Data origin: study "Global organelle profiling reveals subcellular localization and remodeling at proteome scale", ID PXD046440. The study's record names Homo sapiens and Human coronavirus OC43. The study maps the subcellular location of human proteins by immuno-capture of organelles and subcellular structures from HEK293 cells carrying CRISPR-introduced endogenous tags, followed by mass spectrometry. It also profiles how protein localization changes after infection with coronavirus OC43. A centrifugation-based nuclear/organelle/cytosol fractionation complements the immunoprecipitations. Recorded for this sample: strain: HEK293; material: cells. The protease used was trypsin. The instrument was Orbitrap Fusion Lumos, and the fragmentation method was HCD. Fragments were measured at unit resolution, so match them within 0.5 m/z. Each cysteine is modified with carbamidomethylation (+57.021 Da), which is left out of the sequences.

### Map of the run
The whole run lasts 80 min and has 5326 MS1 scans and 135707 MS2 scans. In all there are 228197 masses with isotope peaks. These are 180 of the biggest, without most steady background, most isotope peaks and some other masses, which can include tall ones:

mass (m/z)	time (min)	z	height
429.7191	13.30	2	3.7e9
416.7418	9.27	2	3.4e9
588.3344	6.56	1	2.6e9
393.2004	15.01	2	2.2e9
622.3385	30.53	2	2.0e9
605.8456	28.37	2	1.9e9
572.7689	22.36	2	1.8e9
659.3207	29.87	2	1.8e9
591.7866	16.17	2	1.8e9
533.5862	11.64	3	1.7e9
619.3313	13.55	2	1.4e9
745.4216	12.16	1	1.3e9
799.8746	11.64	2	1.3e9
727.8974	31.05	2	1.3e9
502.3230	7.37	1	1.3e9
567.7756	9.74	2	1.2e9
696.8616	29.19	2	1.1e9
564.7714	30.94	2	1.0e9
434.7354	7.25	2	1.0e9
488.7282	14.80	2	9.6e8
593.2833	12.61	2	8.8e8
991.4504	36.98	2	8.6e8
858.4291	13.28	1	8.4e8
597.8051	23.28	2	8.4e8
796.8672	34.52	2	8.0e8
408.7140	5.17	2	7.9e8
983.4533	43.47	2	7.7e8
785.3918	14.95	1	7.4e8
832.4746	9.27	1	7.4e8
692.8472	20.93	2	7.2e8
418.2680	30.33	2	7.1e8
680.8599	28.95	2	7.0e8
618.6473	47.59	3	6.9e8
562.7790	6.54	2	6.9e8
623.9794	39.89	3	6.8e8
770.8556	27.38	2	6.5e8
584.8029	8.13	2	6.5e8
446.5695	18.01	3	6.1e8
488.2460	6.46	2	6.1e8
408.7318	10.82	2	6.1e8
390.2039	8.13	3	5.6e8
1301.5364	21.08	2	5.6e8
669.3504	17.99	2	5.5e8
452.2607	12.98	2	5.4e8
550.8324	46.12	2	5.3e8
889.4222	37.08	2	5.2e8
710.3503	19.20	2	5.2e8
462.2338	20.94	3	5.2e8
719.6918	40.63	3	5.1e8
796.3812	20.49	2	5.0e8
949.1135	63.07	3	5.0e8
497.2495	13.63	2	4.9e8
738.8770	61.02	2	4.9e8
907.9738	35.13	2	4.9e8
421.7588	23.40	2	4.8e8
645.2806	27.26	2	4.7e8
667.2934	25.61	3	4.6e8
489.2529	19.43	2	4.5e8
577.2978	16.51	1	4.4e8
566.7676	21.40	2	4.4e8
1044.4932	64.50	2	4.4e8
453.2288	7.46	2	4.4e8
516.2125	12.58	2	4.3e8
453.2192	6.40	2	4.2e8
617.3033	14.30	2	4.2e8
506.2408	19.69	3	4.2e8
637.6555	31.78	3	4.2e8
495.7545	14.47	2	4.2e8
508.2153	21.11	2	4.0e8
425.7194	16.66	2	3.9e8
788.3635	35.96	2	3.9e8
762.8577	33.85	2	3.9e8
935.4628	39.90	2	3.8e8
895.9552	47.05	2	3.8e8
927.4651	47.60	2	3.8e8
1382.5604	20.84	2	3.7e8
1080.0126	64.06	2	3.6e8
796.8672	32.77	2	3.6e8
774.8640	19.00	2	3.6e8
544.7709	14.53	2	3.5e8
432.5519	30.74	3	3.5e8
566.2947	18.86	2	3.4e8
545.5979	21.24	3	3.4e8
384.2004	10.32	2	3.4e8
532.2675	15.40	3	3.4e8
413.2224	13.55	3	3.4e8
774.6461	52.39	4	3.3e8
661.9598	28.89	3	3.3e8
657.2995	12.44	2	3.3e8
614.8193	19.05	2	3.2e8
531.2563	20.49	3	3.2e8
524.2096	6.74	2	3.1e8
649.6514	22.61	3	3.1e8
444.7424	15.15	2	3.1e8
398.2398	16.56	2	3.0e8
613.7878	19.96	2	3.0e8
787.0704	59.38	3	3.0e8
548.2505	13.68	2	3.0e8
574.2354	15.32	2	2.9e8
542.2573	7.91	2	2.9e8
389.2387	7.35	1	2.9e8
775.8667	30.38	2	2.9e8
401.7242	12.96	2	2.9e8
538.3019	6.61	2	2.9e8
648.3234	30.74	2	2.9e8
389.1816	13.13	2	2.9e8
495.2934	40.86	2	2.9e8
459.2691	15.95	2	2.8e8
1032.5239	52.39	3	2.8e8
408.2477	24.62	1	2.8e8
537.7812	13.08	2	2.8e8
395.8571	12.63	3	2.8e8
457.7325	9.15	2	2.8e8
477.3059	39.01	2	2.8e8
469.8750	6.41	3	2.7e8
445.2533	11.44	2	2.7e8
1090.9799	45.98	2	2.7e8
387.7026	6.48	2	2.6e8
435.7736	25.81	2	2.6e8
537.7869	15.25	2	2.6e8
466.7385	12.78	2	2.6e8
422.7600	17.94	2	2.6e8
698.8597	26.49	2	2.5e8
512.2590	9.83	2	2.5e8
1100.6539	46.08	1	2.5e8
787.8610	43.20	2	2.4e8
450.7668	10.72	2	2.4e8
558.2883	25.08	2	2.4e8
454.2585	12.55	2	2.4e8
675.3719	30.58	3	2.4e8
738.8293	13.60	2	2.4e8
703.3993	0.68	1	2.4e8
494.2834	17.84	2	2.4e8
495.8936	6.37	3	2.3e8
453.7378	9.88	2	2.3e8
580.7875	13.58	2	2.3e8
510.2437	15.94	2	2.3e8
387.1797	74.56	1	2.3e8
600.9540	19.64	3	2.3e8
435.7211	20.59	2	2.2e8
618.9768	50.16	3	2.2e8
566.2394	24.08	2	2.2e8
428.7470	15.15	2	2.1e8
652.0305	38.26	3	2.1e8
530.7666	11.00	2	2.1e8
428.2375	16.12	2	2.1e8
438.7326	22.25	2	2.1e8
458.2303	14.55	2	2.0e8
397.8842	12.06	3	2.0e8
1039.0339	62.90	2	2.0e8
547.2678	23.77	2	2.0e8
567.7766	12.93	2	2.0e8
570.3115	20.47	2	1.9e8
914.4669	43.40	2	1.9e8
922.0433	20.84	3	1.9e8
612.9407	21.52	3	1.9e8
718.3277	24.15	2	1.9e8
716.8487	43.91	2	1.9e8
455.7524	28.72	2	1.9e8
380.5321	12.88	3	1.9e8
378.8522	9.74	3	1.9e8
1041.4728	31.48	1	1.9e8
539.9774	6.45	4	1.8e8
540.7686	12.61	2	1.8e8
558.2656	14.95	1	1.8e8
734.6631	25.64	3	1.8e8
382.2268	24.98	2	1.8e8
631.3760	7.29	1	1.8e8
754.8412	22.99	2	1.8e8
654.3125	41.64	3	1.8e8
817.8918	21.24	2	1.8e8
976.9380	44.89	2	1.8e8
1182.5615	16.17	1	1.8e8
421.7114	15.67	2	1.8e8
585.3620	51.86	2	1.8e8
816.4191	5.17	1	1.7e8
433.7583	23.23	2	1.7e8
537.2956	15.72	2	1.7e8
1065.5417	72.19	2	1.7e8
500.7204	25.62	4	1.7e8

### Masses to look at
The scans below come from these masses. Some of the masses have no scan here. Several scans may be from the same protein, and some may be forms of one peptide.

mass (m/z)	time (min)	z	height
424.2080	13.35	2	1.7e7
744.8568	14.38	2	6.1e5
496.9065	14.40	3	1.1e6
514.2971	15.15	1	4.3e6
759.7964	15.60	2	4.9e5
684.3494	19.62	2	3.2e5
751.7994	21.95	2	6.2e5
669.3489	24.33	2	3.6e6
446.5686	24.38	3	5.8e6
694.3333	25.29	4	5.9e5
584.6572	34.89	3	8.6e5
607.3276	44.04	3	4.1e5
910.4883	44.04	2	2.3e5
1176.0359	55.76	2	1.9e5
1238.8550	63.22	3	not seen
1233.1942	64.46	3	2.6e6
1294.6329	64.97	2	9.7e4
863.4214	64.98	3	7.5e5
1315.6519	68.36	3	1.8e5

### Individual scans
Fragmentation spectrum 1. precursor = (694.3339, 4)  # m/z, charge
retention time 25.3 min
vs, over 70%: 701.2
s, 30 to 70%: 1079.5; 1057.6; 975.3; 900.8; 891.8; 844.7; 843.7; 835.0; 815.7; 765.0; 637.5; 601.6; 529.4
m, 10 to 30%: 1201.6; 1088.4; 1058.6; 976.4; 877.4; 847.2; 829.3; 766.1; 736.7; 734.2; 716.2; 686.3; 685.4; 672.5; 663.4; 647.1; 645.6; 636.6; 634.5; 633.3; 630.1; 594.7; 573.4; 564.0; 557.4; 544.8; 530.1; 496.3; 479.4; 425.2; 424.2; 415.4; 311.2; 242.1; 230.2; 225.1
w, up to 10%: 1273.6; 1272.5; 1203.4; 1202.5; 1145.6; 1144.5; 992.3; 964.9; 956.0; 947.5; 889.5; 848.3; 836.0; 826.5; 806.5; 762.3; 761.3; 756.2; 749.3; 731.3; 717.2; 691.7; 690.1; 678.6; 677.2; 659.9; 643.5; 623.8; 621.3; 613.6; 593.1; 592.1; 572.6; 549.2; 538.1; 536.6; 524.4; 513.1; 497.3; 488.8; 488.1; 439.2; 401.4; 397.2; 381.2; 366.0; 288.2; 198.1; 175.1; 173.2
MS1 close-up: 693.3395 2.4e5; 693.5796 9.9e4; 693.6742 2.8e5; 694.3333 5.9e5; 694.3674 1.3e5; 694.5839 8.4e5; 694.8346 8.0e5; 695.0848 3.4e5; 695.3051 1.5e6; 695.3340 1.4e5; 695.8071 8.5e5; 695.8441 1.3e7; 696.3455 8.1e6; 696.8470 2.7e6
Call: not identified

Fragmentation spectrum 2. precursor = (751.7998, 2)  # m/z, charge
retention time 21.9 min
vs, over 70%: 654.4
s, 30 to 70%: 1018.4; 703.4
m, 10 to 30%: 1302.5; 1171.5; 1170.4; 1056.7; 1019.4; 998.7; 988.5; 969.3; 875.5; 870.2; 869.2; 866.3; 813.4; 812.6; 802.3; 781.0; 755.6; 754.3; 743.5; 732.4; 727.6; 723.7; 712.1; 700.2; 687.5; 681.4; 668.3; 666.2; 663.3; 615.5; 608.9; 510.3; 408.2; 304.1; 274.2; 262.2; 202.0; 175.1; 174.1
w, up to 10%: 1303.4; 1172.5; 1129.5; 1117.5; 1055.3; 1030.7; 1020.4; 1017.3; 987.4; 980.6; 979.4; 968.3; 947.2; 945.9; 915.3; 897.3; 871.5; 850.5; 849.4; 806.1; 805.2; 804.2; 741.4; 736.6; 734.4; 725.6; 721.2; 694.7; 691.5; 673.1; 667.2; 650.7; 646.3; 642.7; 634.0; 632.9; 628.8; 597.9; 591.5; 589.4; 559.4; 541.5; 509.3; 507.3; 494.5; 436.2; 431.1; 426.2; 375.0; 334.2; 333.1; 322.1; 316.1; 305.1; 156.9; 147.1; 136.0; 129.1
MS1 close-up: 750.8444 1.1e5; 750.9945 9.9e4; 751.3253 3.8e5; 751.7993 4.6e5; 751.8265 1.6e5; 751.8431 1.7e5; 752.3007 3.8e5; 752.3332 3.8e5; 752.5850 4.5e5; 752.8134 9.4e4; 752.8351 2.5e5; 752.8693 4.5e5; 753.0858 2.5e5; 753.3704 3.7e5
Call: NSMDSVDSCCSLK (0.90)
Fragment assignments:
y1 147.1
y6 754.3
y7 869.2
y9 1055.3
y10 1170.4
b2 202.0
b3 333.1
y1-H2O 129.1
b3-NH3 316.1
b4-NH3 431.1
b9-NH3 979.4
a2 174.1
b9-NH3 M+1 980.6

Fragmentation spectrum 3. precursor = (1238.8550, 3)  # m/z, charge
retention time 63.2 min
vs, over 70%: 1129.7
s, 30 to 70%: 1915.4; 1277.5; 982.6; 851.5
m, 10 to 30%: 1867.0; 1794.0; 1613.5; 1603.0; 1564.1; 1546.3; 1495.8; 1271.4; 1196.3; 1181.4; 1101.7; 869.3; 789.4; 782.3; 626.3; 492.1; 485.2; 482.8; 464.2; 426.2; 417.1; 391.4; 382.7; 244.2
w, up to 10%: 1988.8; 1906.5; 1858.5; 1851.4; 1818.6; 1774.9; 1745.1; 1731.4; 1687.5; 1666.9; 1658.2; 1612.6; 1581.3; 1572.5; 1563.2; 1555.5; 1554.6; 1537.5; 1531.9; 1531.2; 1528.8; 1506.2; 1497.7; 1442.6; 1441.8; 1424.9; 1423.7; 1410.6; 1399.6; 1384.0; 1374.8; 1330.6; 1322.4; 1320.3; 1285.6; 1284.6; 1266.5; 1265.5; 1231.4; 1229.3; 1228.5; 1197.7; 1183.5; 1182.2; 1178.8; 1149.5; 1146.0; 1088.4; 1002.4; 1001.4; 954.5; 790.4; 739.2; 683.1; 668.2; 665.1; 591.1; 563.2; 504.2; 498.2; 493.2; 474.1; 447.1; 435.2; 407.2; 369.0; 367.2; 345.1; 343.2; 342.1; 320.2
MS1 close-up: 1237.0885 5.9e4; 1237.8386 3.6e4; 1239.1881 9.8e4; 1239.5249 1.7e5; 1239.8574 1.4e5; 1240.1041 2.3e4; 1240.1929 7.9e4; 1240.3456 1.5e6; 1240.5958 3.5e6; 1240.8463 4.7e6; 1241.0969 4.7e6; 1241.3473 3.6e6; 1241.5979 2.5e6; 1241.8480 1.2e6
Call: NGDGFVDQDEYIADM[Oxidation]FSHEEN[Deamidated]GPEPDWVLSER (0.55)
Fragment assignments:
y3 391.4
y4 504.2
y6 789.4
y8 1001.4
y11 1284.6
y12 1399.6
y13 1528.8
y18²⁺ 1088.4
y19²⁺ 1146.0
y20²⁺ 1181.4
y24²⁺ 1441.8
y26²⁺ 1563.2
y27²⁺ 1612.6
b8²⁺ 417.1
b5-NH3 474.1
y6 M+1 790.4

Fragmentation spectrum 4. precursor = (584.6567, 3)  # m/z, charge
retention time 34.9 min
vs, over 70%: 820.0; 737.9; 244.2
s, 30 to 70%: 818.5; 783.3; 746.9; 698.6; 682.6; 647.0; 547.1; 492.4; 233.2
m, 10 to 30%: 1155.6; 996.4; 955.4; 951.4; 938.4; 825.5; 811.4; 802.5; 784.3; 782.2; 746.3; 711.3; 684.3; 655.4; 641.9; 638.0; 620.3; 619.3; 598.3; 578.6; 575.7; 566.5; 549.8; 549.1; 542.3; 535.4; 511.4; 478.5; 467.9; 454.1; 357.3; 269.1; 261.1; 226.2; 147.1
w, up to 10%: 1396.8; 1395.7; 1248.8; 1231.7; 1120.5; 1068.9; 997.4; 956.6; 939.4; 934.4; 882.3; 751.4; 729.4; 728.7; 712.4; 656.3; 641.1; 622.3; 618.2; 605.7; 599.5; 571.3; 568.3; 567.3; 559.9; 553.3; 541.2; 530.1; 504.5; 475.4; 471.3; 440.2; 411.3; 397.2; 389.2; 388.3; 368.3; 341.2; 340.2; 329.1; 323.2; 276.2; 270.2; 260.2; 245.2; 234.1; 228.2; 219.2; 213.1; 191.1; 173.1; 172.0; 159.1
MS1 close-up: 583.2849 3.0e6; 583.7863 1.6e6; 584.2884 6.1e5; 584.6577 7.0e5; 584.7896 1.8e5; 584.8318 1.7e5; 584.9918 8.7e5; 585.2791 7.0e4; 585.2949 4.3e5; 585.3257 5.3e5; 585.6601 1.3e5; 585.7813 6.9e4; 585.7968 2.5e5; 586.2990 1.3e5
Call: unassigned

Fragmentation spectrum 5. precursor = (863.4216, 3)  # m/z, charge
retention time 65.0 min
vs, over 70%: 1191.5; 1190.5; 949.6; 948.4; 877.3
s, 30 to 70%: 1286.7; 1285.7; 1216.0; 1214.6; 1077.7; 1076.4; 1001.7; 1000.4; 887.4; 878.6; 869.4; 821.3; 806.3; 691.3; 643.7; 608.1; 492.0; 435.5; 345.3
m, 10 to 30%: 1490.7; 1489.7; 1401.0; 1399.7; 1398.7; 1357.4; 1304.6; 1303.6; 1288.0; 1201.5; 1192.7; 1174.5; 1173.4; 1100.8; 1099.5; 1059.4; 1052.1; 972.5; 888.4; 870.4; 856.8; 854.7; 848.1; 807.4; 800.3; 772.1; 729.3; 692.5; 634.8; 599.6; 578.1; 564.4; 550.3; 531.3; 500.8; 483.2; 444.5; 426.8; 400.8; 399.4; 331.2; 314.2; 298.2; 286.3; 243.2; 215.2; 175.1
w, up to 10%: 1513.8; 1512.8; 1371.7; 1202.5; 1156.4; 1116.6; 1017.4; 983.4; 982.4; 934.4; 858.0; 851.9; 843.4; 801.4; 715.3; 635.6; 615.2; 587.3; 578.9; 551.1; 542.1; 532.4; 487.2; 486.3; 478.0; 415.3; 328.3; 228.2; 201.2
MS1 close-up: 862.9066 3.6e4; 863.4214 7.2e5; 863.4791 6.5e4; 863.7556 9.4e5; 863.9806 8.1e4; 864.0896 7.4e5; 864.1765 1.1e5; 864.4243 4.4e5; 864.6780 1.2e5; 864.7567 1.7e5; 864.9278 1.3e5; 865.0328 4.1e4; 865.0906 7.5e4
Call: ERESLNASIVDAINQAADCWGIR (0.99)
Fragment assignments:
y1 175.1
y3 345.3
y4 531.3
y5 691.3
y6 806.3
y7 877.3
y8 948.4
y9 1076.4
y10 1190.5
y11 1303.6
y13 1489.7
b2 286.3
b3 415.3
b5 615.2
b6 729.3
b7 800.3
b7²⁺ 400.8
b8 887.4
b9 1000.4
b9²⁺ 500.8
b10 1099.5
b10²⁺ 550.3
b11 1214.6
b11²⁺ 608.1
b12 1285.7
b12²⁺ 643.7
b13 1398.7
b14 1512.8
b15²⁺ 821.3
y9-NH3 1059.4
b8-H2O 869.4
b9-H2O 982.4
b9-NH3 983.4
a5 587.3
a9 972.5
y4 M+1 532.4
b7 M+1 801.4
y6 M+1 807.4
b8 M+1 888.4
y10 M+1 1191.5
y13 M+1 1490.7
b14 M+1 1513.8

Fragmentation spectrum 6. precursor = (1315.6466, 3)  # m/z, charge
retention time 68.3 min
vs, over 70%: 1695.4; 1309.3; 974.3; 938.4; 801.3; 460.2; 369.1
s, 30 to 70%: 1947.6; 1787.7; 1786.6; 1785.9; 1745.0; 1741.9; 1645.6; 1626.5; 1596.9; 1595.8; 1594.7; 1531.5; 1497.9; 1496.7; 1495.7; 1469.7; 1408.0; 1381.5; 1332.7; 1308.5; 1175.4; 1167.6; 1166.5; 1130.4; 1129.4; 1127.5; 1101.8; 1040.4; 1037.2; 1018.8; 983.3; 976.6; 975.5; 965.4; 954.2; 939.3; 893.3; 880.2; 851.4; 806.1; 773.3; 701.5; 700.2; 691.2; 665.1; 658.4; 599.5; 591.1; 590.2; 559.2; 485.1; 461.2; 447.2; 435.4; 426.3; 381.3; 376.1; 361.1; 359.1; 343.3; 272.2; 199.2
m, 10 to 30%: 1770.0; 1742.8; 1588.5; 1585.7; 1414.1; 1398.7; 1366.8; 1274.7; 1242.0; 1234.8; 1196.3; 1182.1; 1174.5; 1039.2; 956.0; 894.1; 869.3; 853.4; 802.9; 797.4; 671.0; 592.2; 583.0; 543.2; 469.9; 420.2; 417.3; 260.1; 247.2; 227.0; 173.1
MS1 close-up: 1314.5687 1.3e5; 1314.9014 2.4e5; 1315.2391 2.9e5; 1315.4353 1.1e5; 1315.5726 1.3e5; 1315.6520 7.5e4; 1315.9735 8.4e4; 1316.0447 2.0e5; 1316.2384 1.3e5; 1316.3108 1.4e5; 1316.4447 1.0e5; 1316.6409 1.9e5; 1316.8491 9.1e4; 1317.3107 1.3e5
Call: NAIVRSLPSVETLGCTSVICSDKTGTLTTNQM[Oxidation]SVCK via the M+1 peak (0.98)
Fragment assignments:
y4²⁺ 247.2
y8 983.3
y9²⁺ 543.2
y29²⁺ 1595.8
b8 851.4
b8²⁺ 426.3
b9 938.4
b9²⁺ 469.9
b11 1166.5
b17 1785.9
b27³⁺ 954.2
b29²⁺ 1531.5
b33²⁺ 1770.0
y24³⁺ or b17²⁺ 893.3
y21²⁺ or b33-H2O³⁺ 1174.5
prec-H2O³⁺ 1309.3
b9 M+1 939.3
b11 M+1 1167.6

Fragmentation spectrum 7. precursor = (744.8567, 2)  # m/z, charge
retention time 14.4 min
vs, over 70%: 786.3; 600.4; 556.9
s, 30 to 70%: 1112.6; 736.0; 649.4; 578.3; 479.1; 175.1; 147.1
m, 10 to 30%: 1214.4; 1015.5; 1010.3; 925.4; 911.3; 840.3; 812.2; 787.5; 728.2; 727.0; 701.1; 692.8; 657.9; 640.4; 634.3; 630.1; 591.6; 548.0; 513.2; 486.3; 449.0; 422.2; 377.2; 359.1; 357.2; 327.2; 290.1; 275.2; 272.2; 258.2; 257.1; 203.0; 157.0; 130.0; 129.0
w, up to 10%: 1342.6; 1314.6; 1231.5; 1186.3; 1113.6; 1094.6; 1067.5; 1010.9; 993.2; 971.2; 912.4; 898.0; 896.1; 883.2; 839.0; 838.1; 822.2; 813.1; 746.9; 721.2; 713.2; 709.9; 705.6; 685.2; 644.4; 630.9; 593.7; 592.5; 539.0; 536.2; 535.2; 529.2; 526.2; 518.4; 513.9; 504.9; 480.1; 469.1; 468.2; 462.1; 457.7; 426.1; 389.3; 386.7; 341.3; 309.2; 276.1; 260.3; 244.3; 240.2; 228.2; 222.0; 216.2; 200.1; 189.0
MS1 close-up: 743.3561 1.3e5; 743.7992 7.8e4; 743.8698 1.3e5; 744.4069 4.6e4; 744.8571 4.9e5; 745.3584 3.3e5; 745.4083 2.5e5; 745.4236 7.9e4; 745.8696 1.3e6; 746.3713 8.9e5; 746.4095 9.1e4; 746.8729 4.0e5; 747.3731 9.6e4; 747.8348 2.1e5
Call: SSDSPTQHAVGFQK (0.99)
Fragment assignments:
y2 275.2
y3 422.2
y4 479.1
y5 578.3
y6 649.4
y7 786.3
y8²⁺ 457.7
y9 1015.5
y10 1112.6
y10²⁺ 556.9
y11²⁺ 600.4
y12 1314.6
y12²⁺ 657.9
b2 175.1
b3 290.1
b4 377.2
b8 840.3
b9 911.3
b11 1067.5
b12 1214.4
b13 1342.6
y1-H2O 129.0
y2-H2O 257.1
y10-H2O 1094.6
b2-H2O 157.0
b4-H2O 359.1
b7-H2O 685.2
y1 or a2 147.1
prec-H2O²⁺ 736.0
y4 M+1 480.1
y7 M+1 787.5
b9 M+1 912.4
y10 M+1 1113.6

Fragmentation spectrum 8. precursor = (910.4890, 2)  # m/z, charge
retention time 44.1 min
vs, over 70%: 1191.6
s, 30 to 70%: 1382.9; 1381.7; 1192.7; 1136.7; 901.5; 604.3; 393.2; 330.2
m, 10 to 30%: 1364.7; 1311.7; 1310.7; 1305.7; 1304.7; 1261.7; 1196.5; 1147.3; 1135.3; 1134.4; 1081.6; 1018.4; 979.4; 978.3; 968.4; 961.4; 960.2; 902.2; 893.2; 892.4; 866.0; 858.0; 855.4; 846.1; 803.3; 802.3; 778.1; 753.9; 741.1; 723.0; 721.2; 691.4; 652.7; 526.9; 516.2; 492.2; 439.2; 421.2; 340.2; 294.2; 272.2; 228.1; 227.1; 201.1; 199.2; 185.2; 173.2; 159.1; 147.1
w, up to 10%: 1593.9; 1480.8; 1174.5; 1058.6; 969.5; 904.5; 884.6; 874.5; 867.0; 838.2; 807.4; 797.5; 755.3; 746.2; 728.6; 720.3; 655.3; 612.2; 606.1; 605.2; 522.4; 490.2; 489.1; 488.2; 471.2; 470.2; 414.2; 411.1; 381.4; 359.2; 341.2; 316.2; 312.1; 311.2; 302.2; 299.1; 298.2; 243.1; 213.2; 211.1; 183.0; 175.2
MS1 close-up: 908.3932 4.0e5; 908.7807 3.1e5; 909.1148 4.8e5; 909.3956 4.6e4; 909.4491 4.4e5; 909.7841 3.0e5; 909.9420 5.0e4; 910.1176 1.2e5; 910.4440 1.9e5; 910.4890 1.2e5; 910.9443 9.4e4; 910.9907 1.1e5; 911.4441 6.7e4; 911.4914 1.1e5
Call: EPLVANDILNHPNFVK (0.99)
Fragment assignments:
y1 147.1
y3 393.2
y5 604.3
y7 855.4
y8 968.4
y9 1081.6
y10 1196.5
y11 1310.7
y12 1381.7
y12²⁺ 691.4
y13 1480.8
y13²⁺ 741.1
y14 1593.9
y14²⁺ 797.5
y15²⁺ 846.1
b2 227.1
b3 340.2
b4 439.2
y2-H2O 228.1
y4-H2O 489.1
y12-NH3 1364.7
b4-H2O 421.2
b5-H2O 492.2
b7-H2O 721.2
a3 312.1
a4 411.1
prec-H2O²⁺ 901.5
y5 M+1 605.2
y8 M+1 969.5
y11 M+1 1311.7
y12 M+1 1382.9

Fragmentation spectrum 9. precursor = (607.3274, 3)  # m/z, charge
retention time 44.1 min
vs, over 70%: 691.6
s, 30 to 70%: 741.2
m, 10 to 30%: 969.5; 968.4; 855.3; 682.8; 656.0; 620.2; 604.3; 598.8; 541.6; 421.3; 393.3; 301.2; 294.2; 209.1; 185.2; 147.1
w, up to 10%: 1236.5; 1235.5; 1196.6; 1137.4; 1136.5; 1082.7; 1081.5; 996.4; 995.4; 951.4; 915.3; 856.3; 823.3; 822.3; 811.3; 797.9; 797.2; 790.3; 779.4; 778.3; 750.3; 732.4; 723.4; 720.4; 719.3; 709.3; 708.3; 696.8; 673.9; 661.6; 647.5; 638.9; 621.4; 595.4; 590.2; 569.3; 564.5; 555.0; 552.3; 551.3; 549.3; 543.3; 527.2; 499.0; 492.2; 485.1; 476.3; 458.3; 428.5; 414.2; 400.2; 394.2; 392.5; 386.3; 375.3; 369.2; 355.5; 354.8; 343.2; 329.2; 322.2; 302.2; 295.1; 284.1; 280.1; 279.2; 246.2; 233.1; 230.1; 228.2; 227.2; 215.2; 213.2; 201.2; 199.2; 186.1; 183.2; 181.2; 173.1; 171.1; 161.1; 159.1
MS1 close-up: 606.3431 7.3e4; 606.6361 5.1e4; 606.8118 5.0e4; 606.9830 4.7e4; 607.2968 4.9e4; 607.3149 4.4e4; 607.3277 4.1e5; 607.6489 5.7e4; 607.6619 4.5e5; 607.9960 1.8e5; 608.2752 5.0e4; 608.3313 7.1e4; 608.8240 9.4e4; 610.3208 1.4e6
The same neutral mass as scan 8, in a different charge state and at about the same time. Shared peaks include scan 8's y3, y5, y7, y8, y9, y10, y12²⁺ and y14²⁺.
Call: EPLVANDILNHPNFVK (0.99)
Fragment assignments:
y1 147.1
y2 246.2
y3 393.3
y5 604.3
y7 855.3
y8 968.4
y9 1081.5
y9²⁺ 541.6
y10 1196.6
y10²⁺ 598.8
y11²⁺ 656.0
y12²⁺ 691.6
y14²⁺ 797.9
b2-H2O 209.1
b3-H2O 322.2
b4-H2O 421.3
y12-NH3²⁺ or y12-H2O²⁺ 682.8
y6 or y13²⁺ 741.2
y3 M+1 394.2
y7 M+1 856.3
y8 M+1 969.5
y9 M+1 1082.7

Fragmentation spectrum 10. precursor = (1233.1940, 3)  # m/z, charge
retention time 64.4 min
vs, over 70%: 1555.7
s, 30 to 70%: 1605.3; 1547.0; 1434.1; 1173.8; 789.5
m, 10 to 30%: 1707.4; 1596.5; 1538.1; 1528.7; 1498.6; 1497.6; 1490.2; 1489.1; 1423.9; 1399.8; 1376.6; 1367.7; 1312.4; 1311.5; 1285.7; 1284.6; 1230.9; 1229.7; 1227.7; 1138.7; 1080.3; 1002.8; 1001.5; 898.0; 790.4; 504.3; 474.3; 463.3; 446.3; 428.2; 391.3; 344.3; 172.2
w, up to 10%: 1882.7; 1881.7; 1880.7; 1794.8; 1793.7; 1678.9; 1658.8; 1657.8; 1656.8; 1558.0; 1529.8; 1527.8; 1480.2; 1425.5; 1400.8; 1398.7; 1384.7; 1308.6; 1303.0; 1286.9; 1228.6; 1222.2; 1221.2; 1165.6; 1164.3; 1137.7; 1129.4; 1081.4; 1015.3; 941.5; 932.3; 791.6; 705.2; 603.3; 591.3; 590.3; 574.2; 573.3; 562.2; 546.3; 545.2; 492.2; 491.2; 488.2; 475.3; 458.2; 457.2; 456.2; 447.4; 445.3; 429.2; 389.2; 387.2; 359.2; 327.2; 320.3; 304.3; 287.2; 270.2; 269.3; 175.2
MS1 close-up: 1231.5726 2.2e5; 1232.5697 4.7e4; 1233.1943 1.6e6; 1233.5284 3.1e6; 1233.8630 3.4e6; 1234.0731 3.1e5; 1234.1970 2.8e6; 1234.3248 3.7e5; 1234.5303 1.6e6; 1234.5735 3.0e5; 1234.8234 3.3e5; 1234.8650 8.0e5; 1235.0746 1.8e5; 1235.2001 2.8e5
Call: NGDGFVDQDEYIADMFSHEENGPEPDWVLSER (0.99)
Fragment assignments:
y1 175.2
y2 304.3
y3 391.3
y4 504.3
y5 603.3
y6 789.5
y8 1001.5
y10 1227.7
y12 1398.7
y13 1527.8
y14 1656.8
y15 1793.7
y16 1880.7
y18²⁺ 1080.3
y19²⁺ 1137.7
y21²⁺ 1229.7
y22²⁺ 1311.5
y25²⁺ 1497.6
b2 172.2
b4 344.3
b5 491.2
b6 590.3
b7 705.2
b3-H2O 269.3
b4-NH3 327.2
b5-NH3 474.3
b6-NH3 573.3
a5 463.3
y11 or b23²⁺ 1284.6
b5-NH3 M+1 475.3
b6-NH3 M+1 574.2
y6 M+1 790.4
y10 M+1 1228.6
y14 M+1 1657.8

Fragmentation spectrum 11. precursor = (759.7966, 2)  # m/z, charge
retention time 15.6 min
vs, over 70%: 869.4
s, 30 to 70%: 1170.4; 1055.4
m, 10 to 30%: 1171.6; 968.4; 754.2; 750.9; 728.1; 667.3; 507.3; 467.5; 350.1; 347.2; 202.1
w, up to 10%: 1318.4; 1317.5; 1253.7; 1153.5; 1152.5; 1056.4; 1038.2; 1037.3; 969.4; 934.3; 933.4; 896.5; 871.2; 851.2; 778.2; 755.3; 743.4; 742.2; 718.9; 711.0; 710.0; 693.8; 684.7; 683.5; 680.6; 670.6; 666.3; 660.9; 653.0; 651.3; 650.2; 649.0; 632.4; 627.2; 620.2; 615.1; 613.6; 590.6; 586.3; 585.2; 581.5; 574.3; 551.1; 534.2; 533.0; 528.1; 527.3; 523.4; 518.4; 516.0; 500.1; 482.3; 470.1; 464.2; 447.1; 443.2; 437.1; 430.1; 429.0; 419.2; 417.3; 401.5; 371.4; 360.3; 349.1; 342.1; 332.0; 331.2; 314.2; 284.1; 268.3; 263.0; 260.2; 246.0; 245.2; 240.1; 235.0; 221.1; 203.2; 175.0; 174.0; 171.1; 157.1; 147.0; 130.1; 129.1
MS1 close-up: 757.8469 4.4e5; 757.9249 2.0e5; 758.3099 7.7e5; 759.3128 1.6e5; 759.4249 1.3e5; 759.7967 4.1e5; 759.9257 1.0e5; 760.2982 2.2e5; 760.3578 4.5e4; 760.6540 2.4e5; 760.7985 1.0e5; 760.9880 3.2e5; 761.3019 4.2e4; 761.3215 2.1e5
Compared with scan 2, this peptide measures about 15.99 Da heavier. Shared peaks include that scan's b2, y1, y6, y7, y9 and y10. Moved by the same mass: that scan's b3 to 349.1.
Call: NSM[Oxidation]DSVDSCCSLK (0.99)
Fragment assignments:
y1 147.0
y2 260.2
y3 347.2
y4 507.3
y5 667.3
y6 754.2
y7 869.4
y8 968.4
y9 1055.4
y10 1170.4
y11 1317.5
b2 202.1
b3 349.1
b4 464.2
b5 551.1
y1-H2O 129.1
y9-H2O 1037.3
y10-H2O 1152.5
b3-NH3 332.0
b4-NH3 447.1
b5-NH3 534.2
a2 174.0
prec-H2O²⁺ 750.9
y6 M+1 755.3
y8 M+1 969.4
y9 M+1 1056.4
y10 M+1 1171.6
y11 M+1 1318.4

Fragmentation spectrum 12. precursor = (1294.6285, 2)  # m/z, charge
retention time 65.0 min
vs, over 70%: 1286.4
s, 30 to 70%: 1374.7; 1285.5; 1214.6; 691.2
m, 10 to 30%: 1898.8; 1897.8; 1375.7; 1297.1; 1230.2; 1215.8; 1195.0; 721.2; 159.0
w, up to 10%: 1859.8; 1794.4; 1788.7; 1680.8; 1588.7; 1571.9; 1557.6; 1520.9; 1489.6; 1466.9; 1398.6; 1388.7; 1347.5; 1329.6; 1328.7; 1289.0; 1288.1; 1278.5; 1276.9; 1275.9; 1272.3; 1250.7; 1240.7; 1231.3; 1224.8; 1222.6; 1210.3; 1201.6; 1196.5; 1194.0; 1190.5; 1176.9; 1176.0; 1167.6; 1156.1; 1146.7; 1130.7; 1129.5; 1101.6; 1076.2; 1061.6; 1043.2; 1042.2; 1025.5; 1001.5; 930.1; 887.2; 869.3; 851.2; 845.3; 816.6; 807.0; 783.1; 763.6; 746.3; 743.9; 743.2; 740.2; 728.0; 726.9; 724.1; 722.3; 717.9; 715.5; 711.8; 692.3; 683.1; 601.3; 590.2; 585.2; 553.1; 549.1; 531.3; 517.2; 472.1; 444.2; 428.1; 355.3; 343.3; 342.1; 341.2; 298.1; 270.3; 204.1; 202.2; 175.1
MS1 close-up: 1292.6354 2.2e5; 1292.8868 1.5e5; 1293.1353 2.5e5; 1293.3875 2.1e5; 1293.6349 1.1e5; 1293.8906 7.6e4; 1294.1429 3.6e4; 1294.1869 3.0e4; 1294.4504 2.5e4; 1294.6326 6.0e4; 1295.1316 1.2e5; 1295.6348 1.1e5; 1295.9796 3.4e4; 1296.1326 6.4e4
Same neutral mass as scan 5, at another charge and at about the same time. Shared peaks include that scan's b11, b13, y1, y4, y5, y10 and y13.
Call: ERESLNASIVDAINQAADCWGIR (0.99)
Fragment assignments:
y1 175.1
y4 531.3
y5 691.2
y10 1190.5
y12 1374.7
y13 1489.6
y14 1588.7
y16 1788.7
y17 1859.8
y22²⁺ 1230.2
b11 1214.6
b13 1398.6
b18 1897.8
b8-H2O 869.3
b11-H2O 1196.5
imm(W) 159.0
y5 M+1 692.3
y12 M+1 1375.7
b18 M+1 1898.8

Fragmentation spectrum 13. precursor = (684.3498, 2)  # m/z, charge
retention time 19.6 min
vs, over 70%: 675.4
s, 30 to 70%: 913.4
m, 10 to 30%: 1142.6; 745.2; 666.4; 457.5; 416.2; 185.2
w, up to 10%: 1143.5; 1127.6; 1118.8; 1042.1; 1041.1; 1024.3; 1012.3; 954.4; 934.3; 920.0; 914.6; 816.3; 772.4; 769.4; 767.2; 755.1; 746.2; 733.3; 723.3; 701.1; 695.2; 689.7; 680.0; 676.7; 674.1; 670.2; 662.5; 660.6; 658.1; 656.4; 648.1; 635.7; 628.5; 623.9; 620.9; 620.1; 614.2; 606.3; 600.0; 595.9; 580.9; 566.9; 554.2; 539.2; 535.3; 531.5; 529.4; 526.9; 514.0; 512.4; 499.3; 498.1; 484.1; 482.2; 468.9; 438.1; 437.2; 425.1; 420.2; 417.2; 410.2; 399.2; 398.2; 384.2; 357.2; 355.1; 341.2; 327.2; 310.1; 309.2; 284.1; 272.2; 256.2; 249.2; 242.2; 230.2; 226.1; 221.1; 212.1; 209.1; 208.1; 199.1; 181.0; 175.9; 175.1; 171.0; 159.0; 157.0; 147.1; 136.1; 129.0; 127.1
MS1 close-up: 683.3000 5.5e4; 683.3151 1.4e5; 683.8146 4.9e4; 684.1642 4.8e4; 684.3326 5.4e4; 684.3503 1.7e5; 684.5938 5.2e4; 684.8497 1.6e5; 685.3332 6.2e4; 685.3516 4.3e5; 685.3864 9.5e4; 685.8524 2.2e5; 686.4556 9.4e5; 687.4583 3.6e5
Call: QPTQPASELPSGR (0.99)
Fragment assignments:
y1 175.1
y4 416.2
y5 529.4
y7 745.2
y8 816.3
y9 913.4
y9²⁺ 457.5
y11 1142.6
b2 226.1
b3 327.2
y1-H2O 157.0
y4-H2O 398.2
b2-H2O 208.1
b3-H2O 309.2
b4-H2O 437.2
b4-NH3 438.1
b5-NH3 535.3
b6-NH3 606.3
y10-H2O²⁺ or y5-NH3 512.4
prec-H2O²⁺ 675.4
y4 M+1 417.2
y7 M+1 746.2
y9 M+1 914.6
y11 M+1 1143.5

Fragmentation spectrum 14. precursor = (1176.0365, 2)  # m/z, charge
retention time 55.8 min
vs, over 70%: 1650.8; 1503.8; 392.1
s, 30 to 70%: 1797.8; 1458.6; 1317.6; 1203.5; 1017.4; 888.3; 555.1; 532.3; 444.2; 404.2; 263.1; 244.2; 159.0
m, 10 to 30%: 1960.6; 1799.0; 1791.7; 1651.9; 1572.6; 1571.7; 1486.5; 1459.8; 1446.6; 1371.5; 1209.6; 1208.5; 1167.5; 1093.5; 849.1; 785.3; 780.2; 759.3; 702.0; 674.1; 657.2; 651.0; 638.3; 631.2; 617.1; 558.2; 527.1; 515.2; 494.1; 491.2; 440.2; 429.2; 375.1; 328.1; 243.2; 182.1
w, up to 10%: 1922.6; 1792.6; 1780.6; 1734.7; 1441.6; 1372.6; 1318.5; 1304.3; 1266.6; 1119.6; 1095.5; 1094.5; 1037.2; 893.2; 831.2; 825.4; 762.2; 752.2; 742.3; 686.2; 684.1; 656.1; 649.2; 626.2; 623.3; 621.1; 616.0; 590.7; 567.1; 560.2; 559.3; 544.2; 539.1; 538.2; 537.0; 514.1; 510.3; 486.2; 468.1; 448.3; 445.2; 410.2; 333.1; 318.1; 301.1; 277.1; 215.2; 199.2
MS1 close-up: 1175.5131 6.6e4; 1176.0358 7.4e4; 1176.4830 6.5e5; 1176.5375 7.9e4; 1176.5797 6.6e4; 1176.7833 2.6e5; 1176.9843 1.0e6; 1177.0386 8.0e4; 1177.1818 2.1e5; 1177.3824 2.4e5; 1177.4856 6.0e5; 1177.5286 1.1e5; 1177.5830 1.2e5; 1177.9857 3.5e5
Call: LEWMGYISYDGSNNYNPSLK (0.99)
Fragment assignments:
y4 444.2
y5 558.2
y10 1093.5
y11 1208.5
y12 1371.5
y12²⁺ 686.2
y13 1458.6
y14 1571.7
y15 1734.7
y16 1791.7
y19²⁺ 1119.6
b3 429.2
b4 560.2
b5 617.1
b6 780.2
b7 893.2
y10-H2O²⁺ 538.2
y13-NH3 1441.6
b6-H2O 762.2
a2 215.2
a4 532.3
a6 752.2
b2 or y2-NH3 243.2
imm(W) 159.0
y4 M+1 445.2
y5 M+1 559.3
y10 M+1 1094.5
y11 M+1 1209.6
y12 M+1 1372.6
y13 M+1 1459.8
y14 M+1 1572.6
y16 M+1 1792.6

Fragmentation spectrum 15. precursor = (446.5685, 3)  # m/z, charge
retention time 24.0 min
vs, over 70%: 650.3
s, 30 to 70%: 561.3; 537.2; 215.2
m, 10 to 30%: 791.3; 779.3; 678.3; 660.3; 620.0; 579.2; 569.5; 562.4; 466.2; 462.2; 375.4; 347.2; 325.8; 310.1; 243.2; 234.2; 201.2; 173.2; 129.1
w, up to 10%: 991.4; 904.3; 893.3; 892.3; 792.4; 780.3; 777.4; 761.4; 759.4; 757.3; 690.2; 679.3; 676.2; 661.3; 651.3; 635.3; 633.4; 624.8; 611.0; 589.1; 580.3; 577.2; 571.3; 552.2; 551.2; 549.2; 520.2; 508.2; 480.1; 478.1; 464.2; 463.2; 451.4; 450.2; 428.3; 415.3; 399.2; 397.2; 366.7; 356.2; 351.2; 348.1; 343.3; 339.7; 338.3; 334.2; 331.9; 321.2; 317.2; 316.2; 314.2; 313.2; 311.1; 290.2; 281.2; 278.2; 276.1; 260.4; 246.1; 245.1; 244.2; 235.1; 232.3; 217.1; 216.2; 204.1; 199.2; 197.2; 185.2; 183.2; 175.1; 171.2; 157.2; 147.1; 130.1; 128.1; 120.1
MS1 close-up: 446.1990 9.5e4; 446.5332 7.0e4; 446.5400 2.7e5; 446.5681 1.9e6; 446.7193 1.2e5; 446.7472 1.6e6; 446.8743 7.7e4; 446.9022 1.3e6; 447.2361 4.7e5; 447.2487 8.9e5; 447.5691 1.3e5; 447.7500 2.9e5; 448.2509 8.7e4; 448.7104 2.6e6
Call: ATSFATVVKDIEG (0.90)
Fragment assignments:
y5 561.3
y6 660.3
y9²⁺ 466.2
b5 478.1
b6 579.2
b7 678.3
b8 777.4
a5 450.2
imm(F) 120.1
y5 M+1 562.4
b6 M+1 580.3
y6 M+1 661.3
b7 M+1 679.3

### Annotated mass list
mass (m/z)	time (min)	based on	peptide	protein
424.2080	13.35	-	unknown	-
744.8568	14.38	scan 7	SSDSPTQHAVGFQK	CACHD1
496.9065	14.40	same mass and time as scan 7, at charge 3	SSDSPTQHAVGFQK	CACHD1
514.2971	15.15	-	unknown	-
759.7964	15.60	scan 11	NSM[Oxidation]DSVDSCCSLK	AKAP1
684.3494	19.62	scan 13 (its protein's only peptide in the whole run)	QPTQPASELPSGR	LZTR1 (rests on one peptide)
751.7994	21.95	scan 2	NSMDSVDSCCSLK	AKAP1
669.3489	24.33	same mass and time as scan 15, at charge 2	ATSFATVVKDIEG	MACF1
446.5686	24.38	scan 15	ATSFATVVKDIEG	MACF1
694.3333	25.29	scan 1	unknown	-
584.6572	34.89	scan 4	unknown	-
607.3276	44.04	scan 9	EPLVANDILNHPNFVK	CACHD1
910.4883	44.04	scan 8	EPLVANDILNHPNFVK	CACHD1
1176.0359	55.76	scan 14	LEWMGYISYDGSNNYNPSLK	-
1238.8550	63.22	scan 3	NGDGFVDQDEYIADM[Oxidation]FSHEEN[Deamidated]GPEPDWVLSER (uncertain)	RCN1, if the peptide is right
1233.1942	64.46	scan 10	NGDGFVDQDEYIADMFSHEENGPEPDWVLSER	RCN1
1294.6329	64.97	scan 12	ERESLNASIVDAINQAADCWGIR	STOML2
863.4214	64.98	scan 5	ERESLNASIVDAINQAADCWGIR	STOML2
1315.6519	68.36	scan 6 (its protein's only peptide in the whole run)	NAIVRSLPSVETLGCTSVICSDKTGTLTTNQM[Oxidation]SVCK via the M+1 peak	ATP2A1 (rests on one peptide)

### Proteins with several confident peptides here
- Scans 7, 8 and 9: 2 peptides of VWFA and cache domain-containing protein 1 (CACHD1, Q5VU97). These scans cover residues 306-319 and 871-886 of its 1274 residues.